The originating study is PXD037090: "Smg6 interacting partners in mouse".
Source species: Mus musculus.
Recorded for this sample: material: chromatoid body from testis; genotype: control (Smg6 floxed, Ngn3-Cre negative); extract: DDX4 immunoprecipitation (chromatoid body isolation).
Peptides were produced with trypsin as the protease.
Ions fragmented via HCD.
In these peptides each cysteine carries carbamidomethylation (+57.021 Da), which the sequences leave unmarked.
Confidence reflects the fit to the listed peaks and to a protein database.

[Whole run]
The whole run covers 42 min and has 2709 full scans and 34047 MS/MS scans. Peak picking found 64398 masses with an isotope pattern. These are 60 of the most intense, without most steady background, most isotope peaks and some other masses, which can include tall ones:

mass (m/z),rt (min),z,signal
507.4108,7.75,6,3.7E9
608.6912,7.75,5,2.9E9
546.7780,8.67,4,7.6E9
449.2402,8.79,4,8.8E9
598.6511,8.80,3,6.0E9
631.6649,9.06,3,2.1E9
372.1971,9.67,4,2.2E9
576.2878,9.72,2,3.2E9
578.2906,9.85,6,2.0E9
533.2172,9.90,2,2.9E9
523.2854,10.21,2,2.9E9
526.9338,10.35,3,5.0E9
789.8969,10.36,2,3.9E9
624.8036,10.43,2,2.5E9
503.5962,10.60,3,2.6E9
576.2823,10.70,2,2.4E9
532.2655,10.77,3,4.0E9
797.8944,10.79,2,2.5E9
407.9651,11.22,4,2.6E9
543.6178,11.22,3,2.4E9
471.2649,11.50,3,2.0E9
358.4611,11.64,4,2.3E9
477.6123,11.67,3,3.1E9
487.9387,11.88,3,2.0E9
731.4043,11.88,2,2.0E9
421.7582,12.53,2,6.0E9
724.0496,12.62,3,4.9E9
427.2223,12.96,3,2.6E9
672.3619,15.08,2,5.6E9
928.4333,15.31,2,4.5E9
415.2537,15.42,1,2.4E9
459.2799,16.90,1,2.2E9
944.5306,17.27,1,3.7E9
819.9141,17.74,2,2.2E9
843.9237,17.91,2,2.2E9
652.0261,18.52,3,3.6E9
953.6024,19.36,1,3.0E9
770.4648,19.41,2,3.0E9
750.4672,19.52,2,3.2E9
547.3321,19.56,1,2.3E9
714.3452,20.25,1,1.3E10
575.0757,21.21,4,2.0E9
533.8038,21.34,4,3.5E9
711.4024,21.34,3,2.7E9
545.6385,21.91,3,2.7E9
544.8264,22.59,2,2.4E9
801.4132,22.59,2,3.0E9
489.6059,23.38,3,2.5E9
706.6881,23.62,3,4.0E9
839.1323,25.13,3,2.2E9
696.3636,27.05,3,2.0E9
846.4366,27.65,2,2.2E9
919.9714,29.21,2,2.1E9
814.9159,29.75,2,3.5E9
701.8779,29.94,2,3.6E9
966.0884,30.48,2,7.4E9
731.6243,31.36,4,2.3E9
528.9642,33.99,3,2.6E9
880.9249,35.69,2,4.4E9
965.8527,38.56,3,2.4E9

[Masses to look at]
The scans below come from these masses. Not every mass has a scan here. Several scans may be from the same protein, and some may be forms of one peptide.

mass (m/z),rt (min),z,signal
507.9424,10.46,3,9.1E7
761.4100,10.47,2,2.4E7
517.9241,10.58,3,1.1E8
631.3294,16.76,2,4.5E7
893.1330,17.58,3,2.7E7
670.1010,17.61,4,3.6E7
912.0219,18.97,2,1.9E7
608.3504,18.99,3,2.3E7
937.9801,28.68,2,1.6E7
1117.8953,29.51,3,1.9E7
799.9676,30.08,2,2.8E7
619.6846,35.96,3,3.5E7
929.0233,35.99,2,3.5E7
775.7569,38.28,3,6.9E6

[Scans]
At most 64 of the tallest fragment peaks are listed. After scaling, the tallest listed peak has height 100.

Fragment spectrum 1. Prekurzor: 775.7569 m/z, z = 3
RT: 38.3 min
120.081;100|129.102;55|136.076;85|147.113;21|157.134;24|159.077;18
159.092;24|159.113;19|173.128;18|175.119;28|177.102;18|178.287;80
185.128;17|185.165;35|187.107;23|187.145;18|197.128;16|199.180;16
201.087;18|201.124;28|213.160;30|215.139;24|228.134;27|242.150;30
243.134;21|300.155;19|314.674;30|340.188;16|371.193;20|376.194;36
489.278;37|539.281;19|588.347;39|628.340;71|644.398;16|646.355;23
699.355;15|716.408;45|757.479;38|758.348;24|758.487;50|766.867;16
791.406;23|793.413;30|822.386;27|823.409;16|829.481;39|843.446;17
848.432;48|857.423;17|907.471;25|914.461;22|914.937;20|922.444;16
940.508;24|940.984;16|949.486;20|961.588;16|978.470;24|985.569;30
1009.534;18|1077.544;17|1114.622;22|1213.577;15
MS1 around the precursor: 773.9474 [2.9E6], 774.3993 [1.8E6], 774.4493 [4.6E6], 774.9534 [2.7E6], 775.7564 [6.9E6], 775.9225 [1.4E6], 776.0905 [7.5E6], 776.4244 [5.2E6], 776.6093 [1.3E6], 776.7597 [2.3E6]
Annotated peaks: 175.119 is y(1)+ | 376.194 is y(3)+ | 489.278 is y(4)+ | 588.347 is y(5)+ | 716.408 is y(6)+ | 829.481 is y(7)+ | 985.569 is y(9)+ | 1114.622 is y(10)+ | 185.128 is b(2)+ | 242.150 is b(3)+ | 371.193 is b(4)+ | 157.134 is a(2)+ | 300.155 is int(LGE) | 340.188 is int(PIE)
Top candidate: ALGELSVPIEMAEGVLQVLSNR [99%]
From: Cullin-9 (Cul9, Q80TT8)

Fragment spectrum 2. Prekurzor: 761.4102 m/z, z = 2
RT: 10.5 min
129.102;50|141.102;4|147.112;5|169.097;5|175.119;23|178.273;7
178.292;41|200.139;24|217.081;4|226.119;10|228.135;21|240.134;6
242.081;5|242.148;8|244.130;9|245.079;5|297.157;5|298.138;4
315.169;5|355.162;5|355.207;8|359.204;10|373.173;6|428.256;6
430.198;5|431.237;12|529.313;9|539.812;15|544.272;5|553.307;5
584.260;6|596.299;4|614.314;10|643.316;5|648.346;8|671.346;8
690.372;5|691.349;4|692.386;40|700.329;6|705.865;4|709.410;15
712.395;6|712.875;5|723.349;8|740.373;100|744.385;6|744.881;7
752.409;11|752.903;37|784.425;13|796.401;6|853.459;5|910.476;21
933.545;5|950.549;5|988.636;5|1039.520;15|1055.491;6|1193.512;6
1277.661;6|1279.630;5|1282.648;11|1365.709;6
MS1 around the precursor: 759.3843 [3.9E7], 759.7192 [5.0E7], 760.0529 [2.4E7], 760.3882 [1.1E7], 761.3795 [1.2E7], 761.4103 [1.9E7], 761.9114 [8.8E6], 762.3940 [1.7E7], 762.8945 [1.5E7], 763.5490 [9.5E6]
Annotated peaks: 175.119 is y(1)+ | 359.204 is y(3)+ | 709.410 is y(6)+ | 950.549 is y(9)+ | 539.812 is y(10)++ | 228.135 is b(2)+ | 315.169 is b(3)+ | 700.329 is b(7)+ | 910.476 is b(9)+ | 692.386 is y(6)-NH3+ | 1277.661 is y(12)-NH3+ | 297.157 is b(3)-H2O+ | 298.138 is b(3)-NH3+ | 200.139 is a(2)+ | 752.409 is parent-H2O++ | 752.903 is parent-NH3++ | 242.148 is int(GAL)
Top candidate: NLSEQGALPPRPSR [99%]
From: Cullin-9 (Cul9, Q80TT8)

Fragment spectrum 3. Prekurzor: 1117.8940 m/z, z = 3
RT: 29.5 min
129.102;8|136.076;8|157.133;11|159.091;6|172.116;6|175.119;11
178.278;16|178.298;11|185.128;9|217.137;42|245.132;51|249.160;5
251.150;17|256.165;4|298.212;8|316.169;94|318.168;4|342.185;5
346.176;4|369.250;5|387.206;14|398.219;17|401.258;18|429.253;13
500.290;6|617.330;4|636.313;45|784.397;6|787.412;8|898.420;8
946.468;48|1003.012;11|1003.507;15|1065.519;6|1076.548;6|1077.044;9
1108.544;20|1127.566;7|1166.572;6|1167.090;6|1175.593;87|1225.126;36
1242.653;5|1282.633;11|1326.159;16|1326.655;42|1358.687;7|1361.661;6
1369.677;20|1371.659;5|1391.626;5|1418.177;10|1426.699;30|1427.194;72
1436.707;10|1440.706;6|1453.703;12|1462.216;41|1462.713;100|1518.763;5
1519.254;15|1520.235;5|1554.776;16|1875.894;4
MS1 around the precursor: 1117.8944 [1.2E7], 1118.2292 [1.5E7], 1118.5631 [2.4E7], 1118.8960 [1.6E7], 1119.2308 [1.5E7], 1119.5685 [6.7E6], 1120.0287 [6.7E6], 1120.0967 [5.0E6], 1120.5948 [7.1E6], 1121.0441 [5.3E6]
Annotated peaks: 175.119 is y(1)+ | 636.313 is y(5)+ | 1108.544 is y(9)+ | 946.468 is y(16)++ | 1003.012 is y(17)++ | 1076.548 is y(18)++ | 1175.593 is y(20)++ | 1225.126 is y(21)++ | 1282.633 is y(22)++ | 1326.159 is y(23)++ | 1369.677 is y(24)++ | 1426.699 is y(25)++ | 1462.216 is y(26)++ | 1518.763 is y(27)++ | 245.132 is b(2)+ | 316.169 is b(3)+ | 429.253 is b(4)+ | 500.290 is b(5)+ | 1358.687 is b(25)++ | 1167.090 is y(20)-NH3++ | 1418.177 is y(25)-NH3++ | 1453.703 is y(26)-NH3++ | 217.137 is a(2)+ | 401.258 is a(4)+ | 157.133 is int(LA-CO) | 185.128 is int(LA) | 256.165 is int(AIA) | 298.212 is int(LAI) | 346.176 is int(PTF) | 369.250 is int(LAIA) | 1003.507 is y(17)++ isotope | 1077.044 is y(18)++ isotope | 1326.655 is y(23)++ isotope | 1427.194 is y(25)++ isotope | 1462.713 is y(26)++ isotope | 1519.254 is y(27)++ isotope
Top candidate: MLAIANSSDVPTFIPSRDSIQPLFDTQMTR [99%]
From: Cullin-9 (Cul9, Q80TT8)

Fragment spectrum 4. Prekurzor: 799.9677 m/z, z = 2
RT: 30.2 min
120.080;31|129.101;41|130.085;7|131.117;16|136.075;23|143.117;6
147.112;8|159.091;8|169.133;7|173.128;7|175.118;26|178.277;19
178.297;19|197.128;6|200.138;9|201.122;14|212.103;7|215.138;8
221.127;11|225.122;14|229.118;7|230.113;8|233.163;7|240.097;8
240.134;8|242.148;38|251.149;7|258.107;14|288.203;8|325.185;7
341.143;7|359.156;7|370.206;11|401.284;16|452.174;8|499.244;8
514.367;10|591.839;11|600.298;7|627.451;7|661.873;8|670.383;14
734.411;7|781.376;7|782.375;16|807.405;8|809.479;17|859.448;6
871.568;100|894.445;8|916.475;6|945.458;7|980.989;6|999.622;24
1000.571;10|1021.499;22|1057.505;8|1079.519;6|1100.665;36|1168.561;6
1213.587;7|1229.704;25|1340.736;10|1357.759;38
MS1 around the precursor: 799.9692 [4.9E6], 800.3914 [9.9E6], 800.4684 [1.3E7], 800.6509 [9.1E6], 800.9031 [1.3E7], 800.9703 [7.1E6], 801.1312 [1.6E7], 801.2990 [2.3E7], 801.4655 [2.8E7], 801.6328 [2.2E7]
Annotated peaks: 175.118 is y(1)+ | 288.203 is y(2)+ | 401.284 is y(3)+ | 514.367 is y(4)+ | 627.451 is y(5)+ | 871.568 is y(7)+ | 999.622 is y(8)+ | 1100.665 is y(9)+ | 1229.704 is y(10)+ | 1357.759 is y(11)+ | 242.148 is b(2)+ | 370.206 is b(3)+ | 499.244 is b(4)+ | 600.298 is b(5)+ | 1340.736 is y(11)-NH3+ | 670.383 is y(11)-H2O++ | 734.411 is y(12)-H2O++ | 225.122 is b(2)-NH3+ | 807.405 is b(7)-H2O+ | 212.103 is int(TQ-H2O) | 230.113 is int(TQ) | 240.097 is int(QE-H2O) | 258.107 is int(QE) | 341.143 is int(QET-H2O) | 359.156 is int(QET) | 120.080 is Imm-F
Top candidate: LQQETQPFLLLLR [99%]
From: Cullin-9 (Cul9, Q80TT8)

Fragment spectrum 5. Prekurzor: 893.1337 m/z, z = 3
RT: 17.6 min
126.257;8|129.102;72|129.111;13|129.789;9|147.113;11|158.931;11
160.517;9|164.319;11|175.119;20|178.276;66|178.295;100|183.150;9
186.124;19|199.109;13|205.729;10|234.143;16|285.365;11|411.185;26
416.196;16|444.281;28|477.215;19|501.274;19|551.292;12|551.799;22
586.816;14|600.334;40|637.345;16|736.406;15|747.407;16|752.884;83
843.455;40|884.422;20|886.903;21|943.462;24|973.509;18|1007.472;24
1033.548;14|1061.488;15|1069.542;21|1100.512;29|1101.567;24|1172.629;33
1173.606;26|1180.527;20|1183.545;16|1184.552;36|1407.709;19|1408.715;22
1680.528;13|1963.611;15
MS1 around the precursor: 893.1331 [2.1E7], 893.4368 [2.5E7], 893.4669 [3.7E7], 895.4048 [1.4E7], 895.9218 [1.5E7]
Annotated peaks: 147.113 is y(1)+ | 234.143 is y(2)+ | 444.281 is y(4)+ | 843.455 is y(8)+ | 1069.542 is y(10)+ | 1407.709 is y(14)+ | 752.884 is y(15)++ | 411.185 is b(3)+ | 637.345 is b(5)+ | 736.406 is b(6)+ | 1101.567 is b(9)+ | 551.292 is b(9)++ | 1172.629 is b(10)+ | 586.816 is b(10)++ | 129.102 is y(1)-H2O+ | 551.799 is b(9)++ isotope | 1408.715 is y(14)+ isotope
Top candidate: LCHLLVHVEAPPGPSPEPSSQPLSK picked at isotope +1 [90%]
From: Cullin-9 (Cul9, Q80TT8)

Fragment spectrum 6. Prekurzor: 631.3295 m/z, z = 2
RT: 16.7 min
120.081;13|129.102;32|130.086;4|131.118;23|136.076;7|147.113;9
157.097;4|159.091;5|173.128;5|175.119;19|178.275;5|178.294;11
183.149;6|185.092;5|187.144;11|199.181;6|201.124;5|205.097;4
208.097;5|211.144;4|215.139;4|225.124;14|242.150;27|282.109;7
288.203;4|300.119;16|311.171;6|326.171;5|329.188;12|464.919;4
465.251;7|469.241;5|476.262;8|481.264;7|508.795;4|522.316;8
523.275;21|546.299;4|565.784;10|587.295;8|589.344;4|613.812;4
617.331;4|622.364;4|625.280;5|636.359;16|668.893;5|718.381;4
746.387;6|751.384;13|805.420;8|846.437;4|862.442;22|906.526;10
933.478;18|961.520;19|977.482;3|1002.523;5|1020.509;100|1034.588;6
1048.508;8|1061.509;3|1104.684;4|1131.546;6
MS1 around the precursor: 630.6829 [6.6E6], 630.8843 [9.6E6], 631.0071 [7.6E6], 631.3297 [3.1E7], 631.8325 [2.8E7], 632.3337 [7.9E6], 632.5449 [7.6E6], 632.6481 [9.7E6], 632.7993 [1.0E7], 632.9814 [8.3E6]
Annotated peaks: 175.119 is y(1)+ | 476.262 is y(4)+ | 589.344 is y(5)+ | 805.420 is y(7)+ | 862.442 is y(8)+ | 1020.509 is y(10)+ | 242.150 is b(2)+ | 1131.546 is y(11)-NH3+ | 565.784 is y(11)-H2O++ | 225.124 is b(2)-NH3+ | 311.171 is b(3)-H2O+ | 205.097 is int(FG) | 120.081 is Imm-F
Top candidate: LQSAGSELFGPR [99%]
From: Cullin-9 (Cul9, Q80TT8)

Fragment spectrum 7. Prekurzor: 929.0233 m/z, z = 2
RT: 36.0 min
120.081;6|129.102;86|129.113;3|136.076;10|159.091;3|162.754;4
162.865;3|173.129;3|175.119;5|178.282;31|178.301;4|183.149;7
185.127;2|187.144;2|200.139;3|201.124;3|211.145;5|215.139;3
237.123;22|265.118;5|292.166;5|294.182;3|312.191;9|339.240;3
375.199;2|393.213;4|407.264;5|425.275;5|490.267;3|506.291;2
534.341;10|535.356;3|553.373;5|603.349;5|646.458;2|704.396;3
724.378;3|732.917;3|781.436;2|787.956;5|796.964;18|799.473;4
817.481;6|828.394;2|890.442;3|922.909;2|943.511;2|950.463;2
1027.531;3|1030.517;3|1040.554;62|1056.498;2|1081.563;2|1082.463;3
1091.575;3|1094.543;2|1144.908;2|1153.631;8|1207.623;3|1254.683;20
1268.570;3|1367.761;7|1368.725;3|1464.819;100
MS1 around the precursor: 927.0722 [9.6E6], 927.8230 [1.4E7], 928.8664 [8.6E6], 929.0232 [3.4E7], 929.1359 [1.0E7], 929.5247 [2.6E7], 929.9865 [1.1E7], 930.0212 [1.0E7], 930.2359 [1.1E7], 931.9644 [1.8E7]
Annotated peaks: 175.119 is y(1)+ | 534.341 is y(4)+ | 943.511 is y(7)+ | 1040.554 is y(8)+ | 1153.631 is y(9)+ | 1254.683 is y(10)+ | 1367.761 is y(11)+ | 1464.819 is y(12)+ | 732.917 is y(12)++ | 796.964 is y(13)++ | 265.118 is b(2)+ | 393.213 is b(3)+ | 490.267 is b(4)+ | 603.349 is b(5)+ | 704.396 is b(6)+ | 817.481 is b(7)+ | 787.956 is y(13)-H2O++ | 375.199 is b(3)-H2O+ | 799.473 is b(7)-H2O+ | 237.123 is a(2)+ | 183.149 is int(PI-CO) | 187.144 is int(IT-CO) | 211.145 is int(PI) | 215.139 is int(IT) | 292.166 is int(YK) | 294.182 is int(PIT-H2O) | 312.191 is int(PIT) | 339.240 is int(KPI) | 425.275 is int(PITI) | 120.081 is Imm-F | 129.113 is Imm-R | 136.076 is Imm-Y
Top candidate: TYKPITIPFFDVFLR [99%]
From: Cullin-9 (Cul9, Q80TT8)

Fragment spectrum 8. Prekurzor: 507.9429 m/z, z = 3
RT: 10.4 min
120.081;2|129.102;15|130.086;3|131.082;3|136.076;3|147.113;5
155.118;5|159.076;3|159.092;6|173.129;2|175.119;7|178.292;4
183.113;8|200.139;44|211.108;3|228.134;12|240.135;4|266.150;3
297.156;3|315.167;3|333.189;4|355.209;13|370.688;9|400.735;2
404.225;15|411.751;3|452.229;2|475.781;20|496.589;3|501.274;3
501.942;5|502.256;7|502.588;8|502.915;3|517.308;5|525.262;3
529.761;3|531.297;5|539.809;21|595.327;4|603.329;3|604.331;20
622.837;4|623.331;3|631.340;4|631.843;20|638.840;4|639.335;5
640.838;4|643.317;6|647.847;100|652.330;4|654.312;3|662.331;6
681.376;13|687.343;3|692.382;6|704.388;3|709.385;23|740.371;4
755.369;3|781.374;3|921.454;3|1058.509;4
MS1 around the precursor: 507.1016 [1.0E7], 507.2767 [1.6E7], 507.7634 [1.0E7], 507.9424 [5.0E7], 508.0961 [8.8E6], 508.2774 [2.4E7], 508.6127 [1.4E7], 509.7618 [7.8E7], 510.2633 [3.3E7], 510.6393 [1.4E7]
Same neutral mass as scan 2, at another charge and at about the same time. Recurring here: scan 2's b(2)+, b(3)+, y(1)+ and y(10)++.
Annotated peaks: 175.119 is y(1)+ | 355.209 is y(6)++ | 411.751 is y(7)++ | 475.781 is y(9)++ | 539.809 is y(10)++ | 604.331 is y(11)++ | 647.847 is y(12)++ | 704.388 is y(13)++ | 228.134 is b(2)+ | 315.167 is b(3)+ | 595.327 is y(5)-NH3+ | 692.382 is y(6)-NH3+ | 531.297 is y(10)-NH3++ | 638.840 is y(12)-H2O++ | 639.335 is y(12)-NH3++ | 211.108 is b(2)-NH3+ | 297.156 is b(3)-H2O+ | 200.139 is a(2)+ | 501.942 is parent-H2O+++
Top candidate: NLSEQGALPPRPSR [99%]
From: Cullin-9 (Cul9, Q80TT8)

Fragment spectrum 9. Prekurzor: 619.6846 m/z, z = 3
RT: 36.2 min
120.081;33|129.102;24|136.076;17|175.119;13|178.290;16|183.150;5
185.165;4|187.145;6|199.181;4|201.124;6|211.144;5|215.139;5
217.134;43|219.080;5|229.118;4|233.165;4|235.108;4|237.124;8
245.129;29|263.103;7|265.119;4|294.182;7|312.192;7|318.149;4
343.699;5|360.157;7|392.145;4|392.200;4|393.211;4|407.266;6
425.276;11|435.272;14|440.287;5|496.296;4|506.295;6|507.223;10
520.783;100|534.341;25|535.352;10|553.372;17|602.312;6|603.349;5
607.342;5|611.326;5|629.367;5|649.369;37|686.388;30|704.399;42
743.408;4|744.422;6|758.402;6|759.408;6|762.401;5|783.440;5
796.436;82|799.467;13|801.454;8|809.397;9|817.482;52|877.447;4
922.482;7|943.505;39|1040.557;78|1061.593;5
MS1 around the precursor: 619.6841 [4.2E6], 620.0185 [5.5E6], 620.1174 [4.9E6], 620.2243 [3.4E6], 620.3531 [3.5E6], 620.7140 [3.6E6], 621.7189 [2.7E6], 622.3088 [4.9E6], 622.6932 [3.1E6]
The same neutral mass as scan 7, at another charge and at about the same time. Shared peaks include that scan's b(3)+, b(5)+, b(6)+, b(7)+, y(1)+, y(4)+, y(7)+ and y(8)+.
Annotated peaks: 175.119 is y(1)+ | 435.272 is y(3)+ | 534.341 is y(4)+ | 649.369 is y(5)+ | 796.436 is y(6)+ | 943.505 is y(7)+ | 1040.557 is y(8)+ | 520.783 is y(8)++ | 265.119 is b(2)+ | 393.211 is b(3)+ | 603.349 is b(5)+ | 704.399 is b(6)+ | 817.482 is b(7)+ | 686.388 is b(6)-H2O+ | 343.699 is b(6)-H2O++ | 799.467 is b(7)-H2O+ | 237.124 is a(2)+ | 183.150 is int(PI-CO) | 187.145 is int(IT-CO) | 211.144 is int(PI) | 215.139 is int(IT) | 217.134 is int(PF-CO) | 235.108 is int(FD-CO) | 245.129 is int(PF) | 263.103 is int(FD) | 294.182 is int(PIT-H2O) | 312.192 is int(PIT) | 392.200 is int(PFF) | 425.276 is int(PITI) | 440.287 is int(KPIT) | 507.223 is int(PFFD) | 120.081 is Imm-F | 136.076 is Imm-Y
Top candidate: TYKPITIPFFDVFLR [99%]
From: Cullin-9 (Cul9, Q80TT8)

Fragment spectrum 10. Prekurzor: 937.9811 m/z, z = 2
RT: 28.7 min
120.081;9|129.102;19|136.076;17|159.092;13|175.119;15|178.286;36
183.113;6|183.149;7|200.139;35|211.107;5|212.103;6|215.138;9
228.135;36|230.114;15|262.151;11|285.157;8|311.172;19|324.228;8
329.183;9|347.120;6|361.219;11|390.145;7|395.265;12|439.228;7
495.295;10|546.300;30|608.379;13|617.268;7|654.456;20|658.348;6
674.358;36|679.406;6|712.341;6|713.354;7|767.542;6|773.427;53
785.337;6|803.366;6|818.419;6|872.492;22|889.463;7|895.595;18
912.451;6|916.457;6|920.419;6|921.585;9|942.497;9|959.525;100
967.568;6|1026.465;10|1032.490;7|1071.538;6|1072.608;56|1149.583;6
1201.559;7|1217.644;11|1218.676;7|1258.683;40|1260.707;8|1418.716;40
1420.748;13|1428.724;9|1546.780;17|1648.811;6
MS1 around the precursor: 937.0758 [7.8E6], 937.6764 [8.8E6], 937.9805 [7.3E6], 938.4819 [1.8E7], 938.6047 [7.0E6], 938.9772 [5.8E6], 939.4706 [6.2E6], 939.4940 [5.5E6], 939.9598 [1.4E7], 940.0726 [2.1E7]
Annotated peaks: 175.119 is y(1)+ | 262.151 is y(2)+ | 361.219 is y(3)+ | 546.300 is y(5)+ | 674.358 is y(6)+ | 773.427 is y(7)+ | 872.492 is y(8)+ | 959.525 is y(9)+ | 1072.608 is y(10)+ | 1258.683 is y(11)+ | 1418.716 is y(12)+ | 1546.780 is y(13)+ | 228.135 is b(2)+ | 329.183 is b(3)+ | 617.268 is b(5)+ | 942.497 is y(9)-NH3+ | 211.107 is b(2)-NH3+ | 311.172 is b(3)-H2O+ | 439.228 is b(4)-H2O+ | 785.337 is b(6)-H2O+ | 200.139 is a(2)+ | 212.103 is int(TQ-H2O) | 215.138 is int(LT) | 230.114 is int(TQ) | 285.157 is int(VQG) | 347.120 is int(CW) | 390.145 is int(TQC) | 159.092 is Imm-W
Top candidate: NLTQCWLSVVQGQVSR [99%]
From: Cullin-9 (Cul9, Q80TT8)

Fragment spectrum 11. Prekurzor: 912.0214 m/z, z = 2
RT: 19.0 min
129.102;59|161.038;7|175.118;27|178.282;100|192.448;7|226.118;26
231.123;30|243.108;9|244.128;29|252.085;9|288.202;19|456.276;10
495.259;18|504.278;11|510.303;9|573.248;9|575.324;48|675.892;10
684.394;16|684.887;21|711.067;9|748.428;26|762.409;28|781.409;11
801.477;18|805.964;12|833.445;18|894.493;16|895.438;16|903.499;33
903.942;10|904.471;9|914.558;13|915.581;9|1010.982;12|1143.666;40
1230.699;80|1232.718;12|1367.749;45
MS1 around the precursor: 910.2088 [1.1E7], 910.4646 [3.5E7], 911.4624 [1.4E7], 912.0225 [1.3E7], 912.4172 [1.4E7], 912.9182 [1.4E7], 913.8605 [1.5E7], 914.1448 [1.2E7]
Annotated peaks: 175.118 is y(1)+ | 288.202 is y(2)+ | 504.278 is y(4)+ | 575.324 is y(5)+ | 801.477 is y(7)+ | 914.558 is y(8)+ | 1143.666 is y(10)+ | 1230.699 is y(11)+ | 1367.749 is y(12)+ | 684.394 is y(12)++ | 748.428 is y(13)++ | 456.276 is b(4)+ | 781.409 is b(7)+ | 903.499 is parent-NH3++ | 244.128 is int(DK)
Top candidate: VLDKHSTQLLLASELR [99%]
From: Cullin-9 (Cul9, Q80TT8)

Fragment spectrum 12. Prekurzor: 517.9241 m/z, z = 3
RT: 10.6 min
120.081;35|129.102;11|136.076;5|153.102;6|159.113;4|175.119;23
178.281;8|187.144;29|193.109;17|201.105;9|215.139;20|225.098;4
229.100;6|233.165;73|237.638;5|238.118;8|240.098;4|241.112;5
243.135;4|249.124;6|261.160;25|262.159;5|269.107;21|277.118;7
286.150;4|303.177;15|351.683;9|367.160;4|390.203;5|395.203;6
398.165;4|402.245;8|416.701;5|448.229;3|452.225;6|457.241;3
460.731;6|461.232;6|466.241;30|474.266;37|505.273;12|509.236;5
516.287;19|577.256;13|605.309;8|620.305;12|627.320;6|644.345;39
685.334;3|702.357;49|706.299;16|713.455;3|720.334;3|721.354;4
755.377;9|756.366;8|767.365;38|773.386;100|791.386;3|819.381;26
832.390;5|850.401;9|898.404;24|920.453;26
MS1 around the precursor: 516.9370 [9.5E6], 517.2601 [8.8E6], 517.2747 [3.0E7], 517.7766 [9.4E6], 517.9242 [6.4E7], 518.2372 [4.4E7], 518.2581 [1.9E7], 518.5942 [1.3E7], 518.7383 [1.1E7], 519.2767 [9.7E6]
Annotated peaks: 175.119 is y(1)+ | 474.266 is y(4)+ | 237.638 is y(4)++ | 605.309 is y(5)+ | 702.357 is y(6)+ | 351.683 is y(6)++ | 225.098 is b(2)+ | 395.203 is b(4)+ | 466.241 is b(5)+ | 721.354 is b(8)+ | 850.401 is b(9)+ | 457.241 is y(4)-NH3+ | 685.334 is y(6)-NH3+ | 627.320 is y(12)-NH3++ | 448.229 is b(5)-H2O+ | 832.390 is b(9)-H2O+ | 416.701 is b(9)-H2O++
Top candidate: HSGIAPGTEPMPTTR [99%]
From: Cullin-9 (Cul9, Q80TT8)

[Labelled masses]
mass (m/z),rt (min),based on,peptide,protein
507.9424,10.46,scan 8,NLSEQGALPPRPSR,Cul9
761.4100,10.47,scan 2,NLSEQGALPPRPSR,Cul9
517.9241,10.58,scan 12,HSGIAPGTEPMPTTR,Cul9
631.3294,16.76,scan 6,LQSAGSELFGPR,Cul9
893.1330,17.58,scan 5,LCHLLVHVEAPPGPSPEPSSQPLSK picked at isotope +1,Cul9
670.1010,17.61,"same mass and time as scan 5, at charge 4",LCHLLVHVEAPPGPSPEPSSQPLSK picked at isotope +1,Cul9
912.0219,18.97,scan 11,VLDKHSTQLLLASELR,Cul9
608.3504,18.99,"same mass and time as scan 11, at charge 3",VLDKHSTQLLLASELR,Cul9
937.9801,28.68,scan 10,NLTQCWLSVVQGQVSR,Cul9
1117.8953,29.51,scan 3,MLAIANSSDVPTFIPSRDSIQPLFDTQMTR,Cul9
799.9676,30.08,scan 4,LQQETQPFLLLLR,Cul9
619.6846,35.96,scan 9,TYKPITIPFFDVFLR,Cul9
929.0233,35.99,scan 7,TYKPITIPFFDVFLR,Cul9
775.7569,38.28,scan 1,ALGELSVPIEMAEGVLQVLSNR,Cul9

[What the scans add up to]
- Scans 1, 2, 3, 4, 5, 6, 7, 8, 9, 10, 11 and 12: 10 peptides of Cullin-9 (Cul9, Q80TT8). These scans cover residues 322-335, 536-557, 802-831, 902-916, 990-1002, 1089-1104, 1142-1156, 1427-1451, 1475-1490 and 1512-1523 of its 2530 residues.